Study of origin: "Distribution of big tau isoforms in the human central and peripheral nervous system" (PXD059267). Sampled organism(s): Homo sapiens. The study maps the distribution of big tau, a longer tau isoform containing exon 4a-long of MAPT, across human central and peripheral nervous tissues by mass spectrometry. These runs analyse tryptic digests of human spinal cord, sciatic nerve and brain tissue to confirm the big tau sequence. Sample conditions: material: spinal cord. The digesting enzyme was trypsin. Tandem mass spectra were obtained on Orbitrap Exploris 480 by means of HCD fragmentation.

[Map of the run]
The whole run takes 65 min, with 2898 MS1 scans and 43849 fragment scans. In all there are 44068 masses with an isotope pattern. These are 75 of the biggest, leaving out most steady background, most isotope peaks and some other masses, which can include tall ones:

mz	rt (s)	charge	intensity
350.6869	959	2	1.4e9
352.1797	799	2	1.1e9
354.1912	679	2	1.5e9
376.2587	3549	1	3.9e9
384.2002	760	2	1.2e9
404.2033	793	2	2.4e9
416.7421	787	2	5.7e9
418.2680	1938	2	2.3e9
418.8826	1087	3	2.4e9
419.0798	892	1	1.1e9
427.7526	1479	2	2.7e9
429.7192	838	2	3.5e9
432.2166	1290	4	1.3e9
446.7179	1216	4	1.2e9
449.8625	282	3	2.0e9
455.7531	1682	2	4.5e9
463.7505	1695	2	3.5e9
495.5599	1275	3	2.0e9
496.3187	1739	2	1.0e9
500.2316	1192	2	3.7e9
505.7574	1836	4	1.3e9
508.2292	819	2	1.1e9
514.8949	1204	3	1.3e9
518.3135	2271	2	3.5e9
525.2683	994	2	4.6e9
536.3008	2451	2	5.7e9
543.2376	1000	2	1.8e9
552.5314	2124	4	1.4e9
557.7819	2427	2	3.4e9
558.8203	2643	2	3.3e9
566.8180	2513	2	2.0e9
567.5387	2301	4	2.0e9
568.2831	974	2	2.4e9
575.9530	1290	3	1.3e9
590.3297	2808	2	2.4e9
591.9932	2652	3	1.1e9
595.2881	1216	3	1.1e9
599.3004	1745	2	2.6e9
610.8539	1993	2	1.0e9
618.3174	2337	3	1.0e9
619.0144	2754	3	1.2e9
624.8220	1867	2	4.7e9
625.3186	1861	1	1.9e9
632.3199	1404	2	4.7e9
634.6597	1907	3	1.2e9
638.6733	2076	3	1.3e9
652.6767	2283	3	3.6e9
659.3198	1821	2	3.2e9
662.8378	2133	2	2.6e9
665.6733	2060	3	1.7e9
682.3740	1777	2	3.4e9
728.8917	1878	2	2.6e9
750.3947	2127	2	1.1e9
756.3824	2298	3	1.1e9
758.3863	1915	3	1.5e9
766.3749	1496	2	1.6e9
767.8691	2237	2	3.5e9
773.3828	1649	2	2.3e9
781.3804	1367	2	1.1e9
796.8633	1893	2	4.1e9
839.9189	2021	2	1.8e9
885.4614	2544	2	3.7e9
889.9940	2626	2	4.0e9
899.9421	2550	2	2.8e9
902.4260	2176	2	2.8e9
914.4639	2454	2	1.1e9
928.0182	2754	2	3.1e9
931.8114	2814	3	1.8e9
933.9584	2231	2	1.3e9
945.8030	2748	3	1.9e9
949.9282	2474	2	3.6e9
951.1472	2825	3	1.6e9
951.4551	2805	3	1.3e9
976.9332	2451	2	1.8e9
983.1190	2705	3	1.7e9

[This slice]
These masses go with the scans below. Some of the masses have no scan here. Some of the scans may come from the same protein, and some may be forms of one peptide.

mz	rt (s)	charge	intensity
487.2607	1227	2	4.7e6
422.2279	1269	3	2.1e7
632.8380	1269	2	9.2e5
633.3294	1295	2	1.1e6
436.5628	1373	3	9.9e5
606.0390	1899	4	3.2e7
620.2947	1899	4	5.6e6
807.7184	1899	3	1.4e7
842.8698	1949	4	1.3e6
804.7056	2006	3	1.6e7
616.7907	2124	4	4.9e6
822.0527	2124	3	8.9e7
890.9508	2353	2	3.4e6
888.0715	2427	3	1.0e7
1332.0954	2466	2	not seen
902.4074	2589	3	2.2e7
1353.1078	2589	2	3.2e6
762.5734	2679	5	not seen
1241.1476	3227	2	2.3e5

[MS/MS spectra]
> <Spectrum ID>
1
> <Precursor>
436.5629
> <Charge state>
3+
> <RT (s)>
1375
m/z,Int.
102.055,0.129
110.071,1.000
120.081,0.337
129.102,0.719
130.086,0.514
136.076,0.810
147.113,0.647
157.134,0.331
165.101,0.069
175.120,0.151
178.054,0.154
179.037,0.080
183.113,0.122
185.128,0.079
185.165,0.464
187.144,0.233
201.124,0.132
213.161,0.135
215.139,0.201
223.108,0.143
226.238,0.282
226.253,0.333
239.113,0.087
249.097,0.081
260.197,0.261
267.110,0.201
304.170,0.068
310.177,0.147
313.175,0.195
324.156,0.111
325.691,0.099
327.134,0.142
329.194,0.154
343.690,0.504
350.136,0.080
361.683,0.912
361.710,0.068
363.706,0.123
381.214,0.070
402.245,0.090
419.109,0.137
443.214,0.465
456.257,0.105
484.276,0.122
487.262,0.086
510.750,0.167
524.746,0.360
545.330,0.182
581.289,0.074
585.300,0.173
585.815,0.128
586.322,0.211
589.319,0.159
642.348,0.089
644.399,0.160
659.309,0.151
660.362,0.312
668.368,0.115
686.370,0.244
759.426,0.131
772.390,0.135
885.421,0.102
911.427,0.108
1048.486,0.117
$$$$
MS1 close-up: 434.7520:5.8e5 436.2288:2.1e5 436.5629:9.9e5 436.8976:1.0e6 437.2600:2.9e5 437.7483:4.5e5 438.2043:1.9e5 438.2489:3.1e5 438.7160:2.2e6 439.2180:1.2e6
Top hit: unidentified

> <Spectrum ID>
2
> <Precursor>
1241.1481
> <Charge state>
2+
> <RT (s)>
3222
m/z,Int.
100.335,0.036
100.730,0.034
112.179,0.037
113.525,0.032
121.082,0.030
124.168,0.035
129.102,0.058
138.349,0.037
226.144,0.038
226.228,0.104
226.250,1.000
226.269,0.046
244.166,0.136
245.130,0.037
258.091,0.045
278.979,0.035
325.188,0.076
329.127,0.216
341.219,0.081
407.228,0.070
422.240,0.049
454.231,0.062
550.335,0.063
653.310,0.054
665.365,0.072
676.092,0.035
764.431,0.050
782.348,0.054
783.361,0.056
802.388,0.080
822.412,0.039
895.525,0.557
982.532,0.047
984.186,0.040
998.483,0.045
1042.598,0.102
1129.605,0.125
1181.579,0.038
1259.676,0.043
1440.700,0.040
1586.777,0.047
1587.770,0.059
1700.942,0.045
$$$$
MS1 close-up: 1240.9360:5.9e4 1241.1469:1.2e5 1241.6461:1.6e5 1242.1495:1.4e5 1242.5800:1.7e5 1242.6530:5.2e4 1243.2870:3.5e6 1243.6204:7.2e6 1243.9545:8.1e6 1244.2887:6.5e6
Top hit: C(+57.02)PAPNLEGGPSVFIFPPNIKDVL (strong, 90%)
Fragment ions:
ion	m/z
b2	258.091
internal PNL	325.188
b3	329.127
internal PPNI	422.240
internal PNLE	454.231
internal PPNIK	550.335
b6	653.310
internal PPNIKD	665.365
b7	782.348
y8	895.525
y9	1042.598
b15	1586.777
b15 isotope	1587.770

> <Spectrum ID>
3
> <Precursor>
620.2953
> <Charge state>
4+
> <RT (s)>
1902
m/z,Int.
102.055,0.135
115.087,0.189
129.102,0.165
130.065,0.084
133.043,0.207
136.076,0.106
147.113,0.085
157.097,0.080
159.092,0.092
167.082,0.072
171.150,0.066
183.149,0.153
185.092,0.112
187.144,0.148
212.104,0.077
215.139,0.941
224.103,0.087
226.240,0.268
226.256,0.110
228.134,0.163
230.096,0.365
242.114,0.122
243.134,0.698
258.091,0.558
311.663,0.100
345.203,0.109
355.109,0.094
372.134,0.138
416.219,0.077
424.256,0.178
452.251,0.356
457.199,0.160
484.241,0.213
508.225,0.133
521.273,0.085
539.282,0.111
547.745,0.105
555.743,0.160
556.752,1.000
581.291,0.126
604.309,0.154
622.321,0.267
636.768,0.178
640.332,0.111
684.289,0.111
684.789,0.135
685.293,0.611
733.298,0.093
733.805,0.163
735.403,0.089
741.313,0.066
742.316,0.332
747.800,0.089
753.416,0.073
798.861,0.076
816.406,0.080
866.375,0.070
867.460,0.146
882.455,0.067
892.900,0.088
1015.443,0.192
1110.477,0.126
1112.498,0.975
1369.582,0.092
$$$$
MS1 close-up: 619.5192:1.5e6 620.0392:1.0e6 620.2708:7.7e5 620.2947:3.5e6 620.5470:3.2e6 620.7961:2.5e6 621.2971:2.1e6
Top hit: LEPSGPISTINPC(+57.02)PPC(+57.02)KEC(+57.02)H(+57.02)K (very weak, 25%); LEPSGPISTINPC(+57.02)PPC(+57.02)K(+57.02)EC(+57.02)HK (very weak, 25%); LEPSGPISTINPC(+57.02)PPC(+57.02)KE(+57.02)C(+57.02)HK (very weak, 25%)
Fragment ions under the best match:
ion	m/z
immonium E	102.055
y1-H2O	129.102
immonium C(cam)	133.043
y1	147.113
internal PS-CO	157.097
internal PS-H2O	167.082
internal PS	185.092
internal NP	212.104
a2	215.139
internal PSG-H2O	224.103
internal IN	228.134
internal PC(+57.02)-CO	230.096
internal PSG	242.114
b2	243.134
internal PC(+57.02)	258.091
internal NPC(+57.02)	372.134
internal PSGPI	452.251
y10+++	457.199
b5	484.241
y7++	508.225
internal PSGPIS	539.282
y8-H2O++	547.745
y8++	556.752
b6	581.291
y9++	636.768
y10++	685.293
y11-NH3++	733.805
y11++	742.316
y12++	798.861
b9	882.455
y14++	892.900
y7	1015.443
y8	1112.498
y10	1369.582

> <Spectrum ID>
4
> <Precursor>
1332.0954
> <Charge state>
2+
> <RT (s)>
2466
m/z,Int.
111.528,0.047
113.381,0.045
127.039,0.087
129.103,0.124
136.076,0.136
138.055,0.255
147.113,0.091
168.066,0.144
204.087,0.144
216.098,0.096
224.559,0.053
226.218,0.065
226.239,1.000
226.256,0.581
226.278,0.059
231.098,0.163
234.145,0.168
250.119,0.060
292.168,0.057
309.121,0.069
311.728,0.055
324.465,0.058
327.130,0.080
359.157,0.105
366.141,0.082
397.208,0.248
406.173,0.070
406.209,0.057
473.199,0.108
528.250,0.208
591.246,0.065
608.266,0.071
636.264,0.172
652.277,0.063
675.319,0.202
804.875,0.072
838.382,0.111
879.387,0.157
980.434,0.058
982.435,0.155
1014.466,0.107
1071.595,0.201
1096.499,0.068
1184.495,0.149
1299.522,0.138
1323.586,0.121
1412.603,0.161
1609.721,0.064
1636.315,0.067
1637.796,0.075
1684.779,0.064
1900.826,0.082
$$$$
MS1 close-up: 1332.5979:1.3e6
Top hit: TEQNYKN(+0.98)TATVLDSDGSYFMYSK (very strong, 98%)
Fragment ions:
ion	m/z
y1-H2O	129.103
immonium Y	136.076
y1	147.113
b2	231.098
y2	234.145
b3	359.157
y3	397.208
internal QNY	406.173
internal NYK	406.209
b4	473.199
y4	528.250
a5	608.266
b5	636.264
y5	675.319
y6	838.382
b7	879.387
b8	980.434
y8	982.435
y18++	1014.466
y10	1184.495
y11	1299.522
parent-NH3++	1323.586
y12	1412.603

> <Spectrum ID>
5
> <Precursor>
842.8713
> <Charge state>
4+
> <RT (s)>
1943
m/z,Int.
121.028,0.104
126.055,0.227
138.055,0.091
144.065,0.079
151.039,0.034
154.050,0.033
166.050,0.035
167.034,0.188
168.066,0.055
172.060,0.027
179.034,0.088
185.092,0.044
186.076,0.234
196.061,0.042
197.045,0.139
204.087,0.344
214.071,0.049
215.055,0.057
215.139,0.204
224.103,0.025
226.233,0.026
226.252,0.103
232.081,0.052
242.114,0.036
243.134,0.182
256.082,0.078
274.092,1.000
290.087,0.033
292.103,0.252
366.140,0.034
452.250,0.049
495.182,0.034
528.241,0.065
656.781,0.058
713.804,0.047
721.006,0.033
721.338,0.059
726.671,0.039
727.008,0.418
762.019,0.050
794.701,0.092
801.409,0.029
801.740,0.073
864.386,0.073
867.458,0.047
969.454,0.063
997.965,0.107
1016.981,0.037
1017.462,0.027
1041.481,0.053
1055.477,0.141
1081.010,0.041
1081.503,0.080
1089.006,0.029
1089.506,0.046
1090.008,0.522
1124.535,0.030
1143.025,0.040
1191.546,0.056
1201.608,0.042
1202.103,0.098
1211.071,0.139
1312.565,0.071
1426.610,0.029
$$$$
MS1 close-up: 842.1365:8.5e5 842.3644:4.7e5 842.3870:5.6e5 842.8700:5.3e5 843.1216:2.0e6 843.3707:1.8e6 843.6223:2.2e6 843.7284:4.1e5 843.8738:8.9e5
Top hit: LEPSGPISTINPC(+57.02)PPC(+57.02)KEC(+57.02)HK and O-linked sugar of composition HexNAc1Hex1NeuAc2 (+947.323 Da), position not fixed by the fragments (strong, 90%)
Fragment ions:
ion	m/z
HexNAc fragment	138.055
HexNAc fragment	144.065
HexNAc-2H2O	168.066
internal PS	185.092
HexNAc-H2O	186.076
HexNAc	204.087
a2	215.139
internal PSG-H2O	224.103
internal PSG	242.114
b2	243.134
NeuAc-H2O	274.092
NeuAc	292.103
HexHexNAc	366.140
internal PSGPI	452.250
y8++	528.241
y10++	656.781
y11++	713.804
y19+++	727.008
y14++	864.386
y16++	969.454
y17++	997.965
y18++	1041.481
y8	1055.477
y19-H2O++	1081.010
y19-NH3++	1081.503
y19++	1090.008
Y0++	1211.071
y10	1312.565
y11	1426.610

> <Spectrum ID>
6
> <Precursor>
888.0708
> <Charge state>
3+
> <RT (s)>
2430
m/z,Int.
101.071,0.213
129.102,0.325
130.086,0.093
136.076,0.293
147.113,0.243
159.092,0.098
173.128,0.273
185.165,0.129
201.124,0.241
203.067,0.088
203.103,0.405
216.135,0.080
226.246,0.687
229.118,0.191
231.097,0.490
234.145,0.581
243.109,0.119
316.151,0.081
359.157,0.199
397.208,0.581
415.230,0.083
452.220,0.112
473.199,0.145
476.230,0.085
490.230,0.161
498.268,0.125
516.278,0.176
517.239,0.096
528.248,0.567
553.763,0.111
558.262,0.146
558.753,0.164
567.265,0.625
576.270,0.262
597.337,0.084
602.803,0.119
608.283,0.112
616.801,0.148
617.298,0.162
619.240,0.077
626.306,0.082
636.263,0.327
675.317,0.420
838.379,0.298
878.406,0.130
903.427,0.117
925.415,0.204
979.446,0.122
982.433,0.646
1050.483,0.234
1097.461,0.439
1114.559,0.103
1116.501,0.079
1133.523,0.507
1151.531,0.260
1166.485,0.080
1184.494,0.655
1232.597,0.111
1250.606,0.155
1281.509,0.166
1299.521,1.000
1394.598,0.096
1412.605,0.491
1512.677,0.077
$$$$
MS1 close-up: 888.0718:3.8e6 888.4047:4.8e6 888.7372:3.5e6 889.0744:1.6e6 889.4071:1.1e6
Compared with scan 4, the neutral mass is about 0.99 Da lighter. Shared peaks include that scan's y3, y4, y5, y6, y8, y10, y11 and y12. Moved by the same mass: scan 4's b7 to 878.406, b8 to 979.446.
Top hit: TEQNYKNTATVLDSDGSYFMYSK (very strong, 99%)
Fragment ions:
ion	m/z
immonium Q	101.071
y1-H2O	129.102
y1-NH3	130.086
immonium Y	136.076
y1	147.113
internal TV-CO	173.128
internal TV	201.124
internal DS	203.067
a2	203.103
y2-H2O	216.135
internal LD	229.118
b2	231.097
y2	234.145
internal QN	243.109
internal LDS	316.151
b3	359.157
y3	397.208
internal KNTA	415.230
b4	473.199
b8++	490.230
y4	528.248
b10-H2O++	567.265
b10++	576.270
b11-H2O++	616.801
b11-H2O++ isotope	617.298
b5-NH3	619.240
b5	636.263
y5	675.317
y6	838.379
b7	878.406
y7	925.415
b8	979.446
y8	982.433
b9	1050.483
y9	1097.461
b10	1151.531
y10-H2O	1166.485
y10	1184.494
b11-H2O	1232.597
b11	1250.606
y11-H2O	1281.509
y11	1299.521
y12-H2O	1394.598
y12	1412.605

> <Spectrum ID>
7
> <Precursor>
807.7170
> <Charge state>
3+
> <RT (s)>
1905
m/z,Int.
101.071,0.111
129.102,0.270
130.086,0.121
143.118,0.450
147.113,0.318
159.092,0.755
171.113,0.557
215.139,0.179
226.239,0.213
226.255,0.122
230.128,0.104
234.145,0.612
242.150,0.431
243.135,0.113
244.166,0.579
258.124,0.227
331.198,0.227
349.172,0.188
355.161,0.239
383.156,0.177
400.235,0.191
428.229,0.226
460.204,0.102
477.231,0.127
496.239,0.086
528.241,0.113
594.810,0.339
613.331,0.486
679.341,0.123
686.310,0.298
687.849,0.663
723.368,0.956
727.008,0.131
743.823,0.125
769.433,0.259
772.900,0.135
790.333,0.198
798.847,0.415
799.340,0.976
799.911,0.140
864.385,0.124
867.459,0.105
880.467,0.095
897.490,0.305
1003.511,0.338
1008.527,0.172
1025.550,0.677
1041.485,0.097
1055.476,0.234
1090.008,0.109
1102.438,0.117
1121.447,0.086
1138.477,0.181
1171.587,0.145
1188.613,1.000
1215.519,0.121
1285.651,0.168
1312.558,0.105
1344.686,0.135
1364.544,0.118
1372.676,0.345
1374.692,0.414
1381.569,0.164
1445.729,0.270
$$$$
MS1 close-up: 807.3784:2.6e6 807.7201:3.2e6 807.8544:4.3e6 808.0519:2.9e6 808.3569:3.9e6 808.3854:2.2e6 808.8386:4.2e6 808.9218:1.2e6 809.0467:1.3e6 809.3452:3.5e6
Top hit: LEPSGPISTINPC(+57.02)PPC(+57.02)KEC(+57.02)HK (strong, 90%)
Fragment ions:
ion	m/z
y1-H2O	129.102
y1-NH3	130.086
y1	147.113
a2	215.139
b2	243.135
y8++	528.241
y19+++	727.008
y14++	864.385
y18++	1041.485
y8	1055.476
y19++	1090.008
y10	1312.558

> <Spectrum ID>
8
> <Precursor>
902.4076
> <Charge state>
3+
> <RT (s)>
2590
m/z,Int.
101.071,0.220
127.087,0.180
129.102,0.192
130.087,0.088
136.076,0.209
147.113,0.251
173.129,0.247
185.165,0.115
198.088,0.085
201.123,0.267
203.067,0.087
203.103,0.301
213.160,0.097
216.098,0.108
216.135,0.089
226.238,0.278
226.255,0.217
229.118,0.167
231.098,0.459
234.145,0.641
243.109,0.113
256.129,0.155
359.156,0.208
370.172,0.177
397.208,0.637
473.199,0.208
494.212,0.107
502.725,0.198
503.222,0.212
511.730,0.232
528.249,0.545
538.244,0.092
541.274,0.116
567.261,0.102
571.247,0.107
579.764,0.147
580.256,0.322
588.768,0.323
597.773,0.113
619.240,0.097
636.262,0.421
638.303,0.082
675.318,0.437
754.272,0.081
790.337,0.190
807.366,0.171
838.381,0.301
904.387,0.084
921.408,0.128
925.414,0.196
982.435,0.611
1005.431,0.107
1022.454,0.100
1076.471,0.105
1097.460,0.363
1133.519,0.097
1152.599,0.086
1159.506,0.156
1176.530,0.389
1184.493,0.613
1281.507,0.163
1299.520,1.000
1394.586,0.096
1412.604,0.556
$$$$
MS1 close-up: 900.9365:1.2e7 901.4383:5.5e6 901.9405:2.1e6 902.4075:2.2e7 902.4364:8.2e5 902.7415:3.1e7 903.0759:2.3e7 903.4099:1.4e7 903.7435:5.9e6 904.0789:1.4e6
Against scan 6, the neutral mass is about 43.01 Da heavier. Shared peaks include that scan's y5, y6, y7, y8, y9, y10, y11 and y12. Shifted by that mass, divided by the ion's charge: scan 6's b7 to 921.408, b8 to 1022.454, b8++ to 511.730, b10++ to 597.773.
Top hit: TEQNYK(+43.01)NTATVLDSDGSYFMYSK (strong, 90%)
Fragment ions:
ion	m/z
immonium Q	101.071
y1-H2O	129.102
y1-NH3	130.087
immonium Y	136.076
y1	147.113
internal TV-CO	173.129
internal VL-CO	185.165
internal NT-H2O	198.088
internal TV	201.123
internal DS	203.067
a2	203.103
internal VL	213.160
internal NT	216.098
y2-H2O	216.135
internal LD	229.118
b2	231.098
y2	234.145
internal QN	243.109
b3	359.156
y3	397.208
b4	473.199
b8-H2O++	502.725
b8-NH3++	503.222
b8++	511.730
y4	528.249
b9-H2O++	538.244
b10-H2O++	588.768
b10++	597.773
b5-NH3	619.240
b5	636.262
b11-H2O++	638.303
y5	675.318
b6-NH3	790.337
b6	807.366
y6	838.381
b7-NH3	904.387
b7	921.408
y7	925.414
y8	982.435
b8-NH3	1005.431
b8	1022.454
b9-NH3	1076.471
y9	1097.460
b10-H2O	1176.530
y10	1184.493
y11-H2O	1281.507
y11	1299.520
y12-H2O	1394.586
y12	1412.604

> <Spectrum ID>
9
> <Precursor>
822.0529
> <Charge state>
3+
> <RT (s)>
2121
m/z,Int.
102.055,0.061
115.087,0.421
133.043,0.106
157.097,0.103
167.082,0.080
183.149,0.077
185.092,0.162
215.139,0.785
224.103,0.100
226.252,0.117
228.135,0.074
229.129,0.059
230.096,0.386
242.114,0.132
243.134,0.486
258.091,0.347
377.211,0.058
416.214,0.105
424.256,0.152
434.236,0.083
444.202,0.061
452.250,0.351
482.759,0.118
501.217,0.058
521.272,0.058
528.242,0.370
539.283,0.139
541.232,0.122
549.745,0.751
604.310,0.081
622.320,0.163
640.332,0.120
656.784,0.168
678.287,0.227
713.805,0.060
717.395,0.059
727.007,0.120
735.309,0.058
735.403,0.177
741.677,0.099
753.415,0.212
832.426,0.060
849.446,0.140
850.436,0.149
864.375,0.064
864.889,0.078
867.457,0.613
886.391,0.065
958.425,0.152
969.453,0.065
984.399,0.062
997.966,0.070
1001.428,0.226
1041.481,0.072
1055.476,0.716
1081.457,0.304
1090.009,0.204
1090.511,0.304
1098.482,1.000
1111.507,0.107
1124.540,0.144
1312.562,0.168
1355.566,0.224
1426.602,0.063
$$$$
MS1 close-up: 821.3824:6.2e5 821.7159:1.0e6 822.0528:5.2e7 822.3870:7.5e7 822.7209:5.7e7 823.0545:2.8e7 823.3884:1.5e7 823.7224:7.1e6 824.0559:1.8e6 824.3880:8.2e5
Top hit: unknown

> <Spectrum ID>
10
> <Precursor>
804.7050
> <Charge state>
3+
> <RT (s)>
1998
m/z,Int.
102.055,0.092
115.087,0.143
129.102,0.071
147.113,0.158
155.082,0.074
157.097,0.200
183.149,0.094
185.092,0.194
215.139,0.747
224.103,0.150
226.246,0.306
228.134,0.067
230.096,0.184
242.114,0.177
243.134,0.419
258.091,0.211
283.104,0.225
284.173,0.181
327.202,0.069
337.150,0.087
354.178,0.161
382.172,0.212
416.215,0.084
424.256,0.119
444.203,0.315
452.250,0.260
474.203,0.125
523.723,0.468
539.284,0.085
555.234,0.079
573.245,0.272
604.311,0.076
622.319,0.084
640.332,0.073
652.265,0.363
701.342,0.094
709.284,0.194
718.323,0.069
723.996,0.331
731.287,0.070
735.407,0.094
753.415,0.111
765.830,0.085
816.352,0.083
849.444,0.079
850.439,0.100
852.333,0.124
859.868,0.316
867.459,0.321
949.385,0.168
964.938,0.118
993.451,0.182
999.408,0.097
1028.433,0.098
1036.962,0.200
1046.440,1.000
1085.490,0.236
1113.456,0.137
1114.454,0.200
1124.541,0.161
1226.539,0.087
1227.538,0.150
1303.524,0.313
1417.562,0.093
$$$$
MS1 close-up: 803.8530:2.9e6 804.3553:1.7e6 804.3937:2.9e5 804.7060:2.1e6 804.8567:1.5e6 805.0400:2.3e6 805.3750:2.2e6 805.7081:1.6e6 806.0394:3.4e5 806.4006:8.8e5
Against scan 7, the neutral mass is about 9.04 Da lighter. Recurring here: that scan's b2 and y1. Moved by the same mass, divided by the ion's charge: that scan's y8 to 1046.440, y8++ to 523.723, y10 to 1303.524, y14++ to 859.868, y18++ to 1036.962.
Top hit: LEPSGPISTINPC(+57.02)PPC(+47.98)KEC(+57.02)HK (strong, 90%)
Fragment ions:
ion	m/z
immonium E	102.055
y1-H2O	129.102
y1	147.113
internal GP	155.082
internal PS-CO	157.097
internal PS	185.092
a2	215.139
internal PSG-H2O	224.103
internal IN	228.134
internal PC(+57.02)-CO	230.096
internal PSG	242.114
b2	243.134
internal PC(+57.02)	258.091
y2	284.173
internal STIN	416.215
y3	444.203
internal PSGPI	452.250
internal PPC(+47.98)K	474.203
y8++	523.723
internal PSGPIS	539.284
y4-H2O	555.234
y4	573.245
y10++	652.265
y5	701.342
y11++	709.284
y19+++	723.996
internal PC(+57.02)PPC(+47.98)K	731.287
y12++	765.830
y13++	816.352
y6	852.333
y14++	859.868
y7	949.385
y16++	964.938
y17++	993.451
y8-H2O	1028.433
y18++	1036.962
y8	1046.440
y19++	1085.490
y10	1303.524
y11	1417.562

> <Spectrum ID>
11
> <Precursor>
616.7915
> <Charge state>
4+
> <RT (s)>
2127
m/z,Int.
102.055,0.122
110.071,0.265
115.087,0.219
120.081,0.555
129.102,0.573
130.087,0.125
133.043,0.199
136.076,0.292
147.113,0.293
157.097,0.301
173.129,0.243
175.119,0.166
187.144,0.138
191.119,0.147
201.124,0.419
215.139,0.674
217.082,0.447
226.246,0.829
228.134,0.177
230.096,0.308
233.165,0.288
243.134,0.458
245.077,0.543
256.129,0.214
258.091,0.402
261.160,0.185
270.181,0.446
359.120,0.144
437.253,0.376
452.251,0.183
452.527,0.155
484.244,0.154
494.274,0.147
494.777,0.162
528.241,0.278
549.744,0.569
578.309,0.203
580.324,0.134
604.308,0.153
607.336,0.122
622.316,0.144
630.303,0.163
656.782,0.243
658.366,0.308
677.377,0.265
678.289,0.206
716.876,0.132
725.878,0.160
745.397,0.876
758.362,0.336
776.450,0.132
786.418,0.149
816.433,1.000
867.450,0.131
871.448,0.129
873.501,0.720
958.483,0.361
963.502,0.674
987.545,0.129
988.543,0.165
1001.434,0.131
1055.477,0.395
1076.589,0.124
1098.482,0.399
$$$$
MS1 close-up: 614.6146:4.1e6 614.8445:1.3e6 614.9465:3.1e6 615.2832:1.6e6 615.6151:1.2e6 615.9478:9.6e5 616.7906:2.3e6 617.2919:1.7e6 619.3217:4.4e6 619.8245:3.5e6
Top hit: LEPSGPISTINPC(+57.02)PPC(+57.02)K(+43.01)EC(+57.02)HK (very weak, 35%)
Fragment ions:
ion	m/z
immonium E	102.055
immonium H	110.071
y1-H2O	129.102
y1-NH3	130.087
immonium C(cam)	133.043
y1	147.113
a2	215.139
b2	243.134
y10+++	452.527
b5	484.244
y12+++	528.241
y8++	549.744
y10++	678.289
y7	1001.434
y8	1098.482

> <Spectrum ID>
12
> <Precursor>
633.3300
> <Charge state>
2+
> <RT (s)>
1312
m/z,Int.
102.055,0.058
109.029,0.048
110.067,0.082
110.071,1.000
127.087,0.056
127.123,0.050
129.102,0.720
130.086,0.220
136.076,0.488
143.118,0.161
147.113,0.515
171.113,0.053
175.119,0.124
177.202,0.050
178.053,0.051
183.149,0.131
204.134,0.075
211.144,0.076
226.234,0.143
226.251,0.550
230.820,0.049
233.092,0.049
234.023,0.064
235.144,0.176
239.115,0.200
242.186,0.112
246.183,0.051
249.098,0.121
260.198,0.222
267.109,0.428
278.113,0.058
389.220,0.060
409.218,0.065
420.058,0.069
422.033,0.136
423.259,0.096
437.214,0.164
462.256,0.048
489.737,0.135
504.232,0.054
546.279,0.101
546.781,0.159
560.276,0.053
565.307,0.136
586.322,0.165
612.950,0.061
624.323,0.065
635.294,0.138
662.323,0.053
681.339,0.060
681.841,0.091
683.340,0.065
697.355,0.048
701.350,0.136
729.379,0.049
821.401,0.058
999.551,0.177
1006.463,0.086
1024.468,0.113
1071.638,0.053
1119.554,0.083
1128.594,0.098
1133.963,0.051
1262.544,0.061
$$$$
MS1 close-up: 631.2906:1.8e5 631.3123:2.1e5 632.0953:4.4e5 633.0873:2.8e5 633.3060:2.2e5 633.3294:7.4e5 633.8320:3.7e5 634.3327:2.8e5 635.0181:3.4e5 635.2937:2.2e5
Top hit: HEGLKN(+0.98)YYLK (very strong, 99%)
Fragment ions:
ion	m/z
immonium E	102.055
immonium H	110.071
y1-H2O	129.102
y1-NH3	130.086
immonium Y	136.076
internal GL-CO	143.118
y1	147.113
internal GL	171.113
a2	239.115
y2-H2O	242.186
b2-H2O	249.098
y2	260.198
b2	267.109
a4	409.218
y3	423.259
b4	437.214
b9++	560.276
b5	565.307
y4	586.322
parent-H2O++	624.323
b6-H2O	662.323
y5	701.350
y8	999.551
b8	1006.463
b9	1119.554
y9	1128.594

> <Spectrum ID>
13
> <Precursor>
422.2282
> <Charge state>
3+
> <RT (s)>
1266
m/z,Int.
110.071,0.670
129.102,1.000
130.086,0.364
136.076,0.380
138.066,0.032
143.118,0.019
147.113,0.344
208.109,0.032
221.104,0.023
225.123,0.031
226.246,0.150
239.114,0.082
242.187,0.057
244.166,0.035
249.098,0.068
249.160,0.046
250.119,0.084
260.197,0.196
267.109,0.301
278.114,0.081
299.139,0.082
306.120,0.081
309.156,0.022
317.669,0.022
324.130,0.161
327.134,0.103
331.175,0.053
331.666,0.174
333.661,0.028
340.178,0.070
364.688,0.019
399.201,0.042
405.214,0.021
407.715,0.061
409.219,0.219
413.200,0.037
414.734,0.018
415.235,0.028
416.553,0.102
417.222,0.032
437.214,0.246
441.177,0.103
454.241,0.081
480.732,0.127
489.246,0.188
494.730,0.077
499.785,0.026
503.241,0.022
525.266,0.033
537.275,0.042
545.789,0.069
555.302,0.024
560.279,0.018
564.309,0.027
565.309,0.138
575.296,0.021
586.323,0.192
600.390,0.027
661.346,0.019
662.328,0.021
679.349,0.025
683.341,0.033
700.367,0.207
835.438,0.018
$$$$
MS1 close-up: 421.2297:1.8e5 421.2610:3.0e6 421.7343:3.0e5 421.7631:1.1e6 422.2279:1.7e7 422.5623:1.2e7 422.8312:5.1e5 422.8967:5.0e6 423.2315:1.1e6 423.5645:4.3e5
Against scan 12, this peptide measures about 0.98 Da lighter. Shared peaks include scan 12's b2, b4, b5, y1, y2 and y4. Shifted by that mass: scan 12's y5 to 700.367.
Top hit: HEGLKNYYLK (very strong, 99%)
Fragment ions:
ion	m/z
immonium H	110.071
y1-H2O	129.102
y1-NH3	130.086
immonium Y	136.076
y1	147.113
a2	239.114
y2-H2O	242.187
b2-H2O	249.098
internal NY-CO	250.119
y2	260.197
b2	267.109
internal NY	278.114
internal YY-CO	299.139
b3-H2O	306.120
b3	324.130
internal YY	327.134
b6-H2O++	331.175
b6-NH3++	331.666
b6++	340.178
a4	409.219
b7-NH3++	413.200
y6++	414.734
parent-NH3+++	416.553
b4	437.214
internal NYY	441.177
b8-NH3++	494.730
y8++	499.785
b8++	503.241
y9-H2O++	555.302
y9++	564.309
b5	565.309
y4	586.323
b6-H2O	661.346
b6-NH3	662.328
b6	679.349
y5-NH3	683.341
y5	700.367

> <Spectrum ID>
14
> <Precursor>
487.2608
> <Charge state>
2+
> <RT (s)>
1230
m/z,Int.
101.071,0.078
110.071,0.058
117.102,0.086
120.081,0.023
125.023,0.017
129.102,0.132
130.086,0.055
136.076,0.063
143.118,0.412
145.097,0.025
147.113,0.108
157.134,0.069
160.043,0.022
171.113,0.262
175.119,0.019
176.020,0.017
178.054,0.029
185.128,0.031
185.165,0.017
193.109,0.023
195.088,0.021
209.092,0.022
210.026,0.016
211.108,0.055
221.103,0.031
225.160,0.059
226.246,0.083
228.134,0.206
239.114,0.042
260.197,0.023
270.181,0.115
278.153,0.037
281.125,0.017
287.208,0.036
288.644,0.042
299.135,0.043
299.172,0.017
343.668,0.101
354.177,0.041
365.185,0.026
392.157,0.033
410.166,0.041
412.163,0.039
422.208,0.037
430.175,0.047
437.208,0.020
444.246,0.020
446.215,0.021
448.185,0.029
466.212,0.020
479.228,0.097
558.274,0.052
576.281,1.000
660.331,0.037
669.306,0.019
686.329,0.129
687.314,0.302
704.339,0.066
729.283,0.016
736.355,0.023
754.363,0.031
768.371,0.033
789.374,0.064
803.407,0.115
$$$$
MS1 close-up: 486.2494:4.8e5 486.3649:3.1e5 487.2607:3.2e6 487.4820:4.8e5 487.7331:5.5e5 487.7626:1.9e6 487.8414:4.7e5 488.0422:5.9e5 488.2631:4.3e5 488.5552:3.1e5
Top hit: GLVQPGGSMK (very strong, 99%)
Fragment ions:
ion	m/z
immonium Q	101.071
y1-H2O	129.102
y1-NH3	130.086
a2	143.118
y1	147.113
b2	171.113
internal VQ	228.134
b3	270.181
y2	278.153
y6++	288.644
internal PGGS	299.135
y7-H2O++	343.668
y3	365.185
y4	422.208
internal PGGSM	430.175
y5	479.228
y6-H2O	558.274
y6	576.281
y7-H2O	686.329
y7-NH3	687.314
y7	704.339
y8	803.407

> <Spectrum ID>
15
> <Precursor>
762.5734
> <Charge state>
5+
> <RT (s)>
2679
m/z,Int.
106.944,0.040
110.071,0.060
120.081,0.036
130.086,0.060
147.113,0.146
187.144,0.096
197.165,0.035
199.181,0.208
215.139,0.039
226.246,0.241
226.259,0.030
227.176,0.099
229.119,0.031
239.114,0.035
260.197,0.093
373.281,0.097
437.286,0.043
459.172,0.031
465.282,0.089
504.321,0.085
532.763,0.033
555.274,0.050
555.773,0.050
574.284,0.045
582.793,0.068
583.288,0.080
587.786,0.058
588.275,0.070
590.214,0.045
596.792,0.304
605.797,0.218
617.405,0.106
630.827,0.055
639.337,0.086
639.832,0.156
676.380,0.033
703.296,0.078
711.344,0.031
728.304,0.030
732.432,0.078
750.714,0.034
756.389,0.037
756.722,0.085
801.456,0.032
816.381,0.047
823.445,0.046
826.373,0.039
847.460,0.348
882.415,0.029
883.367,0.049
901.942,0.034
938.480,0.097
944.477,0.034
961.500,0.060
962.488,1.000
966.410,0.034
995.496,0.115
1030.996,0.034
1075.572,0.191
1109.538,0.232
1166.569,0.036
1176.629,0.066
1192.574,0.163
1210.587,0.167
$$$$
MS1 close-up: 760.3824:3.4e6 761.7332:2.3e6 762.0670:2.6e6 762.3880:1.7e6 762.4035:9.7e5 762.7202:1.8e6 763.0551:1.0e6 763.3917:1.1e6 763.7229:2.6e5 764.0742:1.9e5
Top hit: EANKQQNFNTGIKDFDFWLSEVEALLASEDYGK isolated at M+2 (weak, 60%)
Source protein: Spectrin alpha chain, non-erythrocytic 1 (SPTAN1, Q13813), if the peptide is right
Fragment ions:
ion	m/z
immonium F	120.081
y1-NH3	130.086
y1	147.113
b10++	588.275
y8	882.415
y9	995.496
b20++	1192.574

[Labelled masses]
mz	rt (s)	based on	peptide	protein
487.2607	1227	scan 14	GLVQPGGSMK	-
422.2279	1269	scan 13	HEGLKNYYLK	-
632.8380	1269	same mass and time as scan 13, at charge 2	HEGLKNYYLK	-
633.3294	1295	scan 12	HEGLKN(+0.98)YYLK	-
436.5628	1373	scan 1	not assigned	-
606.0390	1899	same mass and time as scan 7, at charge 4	LEPSGPISTINPC(+57.02)PPC(+57.02)KEC(+57.02)HK	-
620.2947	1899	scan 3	LEPSGPISTINPC(+57.02)PPC(+57.02)KEC(+57.02)H(+57.02)K (only a guess)	-
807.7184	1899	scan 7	LEPSGPISTINPC(+57.02)PPC(+57.02)KEC(+57.02)HK	-
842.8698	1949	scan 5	LEPSGPISTINPC(+57.02)PPC(+57.02)KEC(+57.02)HK with O-linked sugar of composition HexNAc1Hex1NeuAc2 (+947.323 Da); the site is not settled	-
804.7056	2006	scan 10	LEPSGPISTINPC(+57.02)PPC(+47.98)KEC(+57.02)HK	-
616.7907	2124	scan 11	LEPSGPISTINPC(+57.02)PPC(+57.02)K(+43.01)EC(+57.02)HK (only a guess)	-
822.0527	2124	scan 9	not assigned	-
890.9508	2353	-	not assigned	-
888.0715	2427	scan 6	TEQNYKNTATVLDSDGSYFMYSK	-
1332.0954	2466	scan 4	TEQNYKN(+0.98)TATVLDSDGSYFMYSK	-
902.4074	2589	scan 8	TEQNYK(+43.01)NTATVLDSDGSYFMYSK	-
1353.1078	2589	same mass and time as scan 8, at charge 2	TEQNYK(+43.01)NTATVLDSDGSYFMYSK	-
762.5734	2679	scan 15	EANKQQNFNTGIKDFDFWLSEVEALLASEDYGK isolated at M+2 (uncertain)	SPTAN1, if the peptide is right
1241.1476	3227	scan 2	C(+57.02)PAPNLEGGPSVFIFPPNIKDVL	-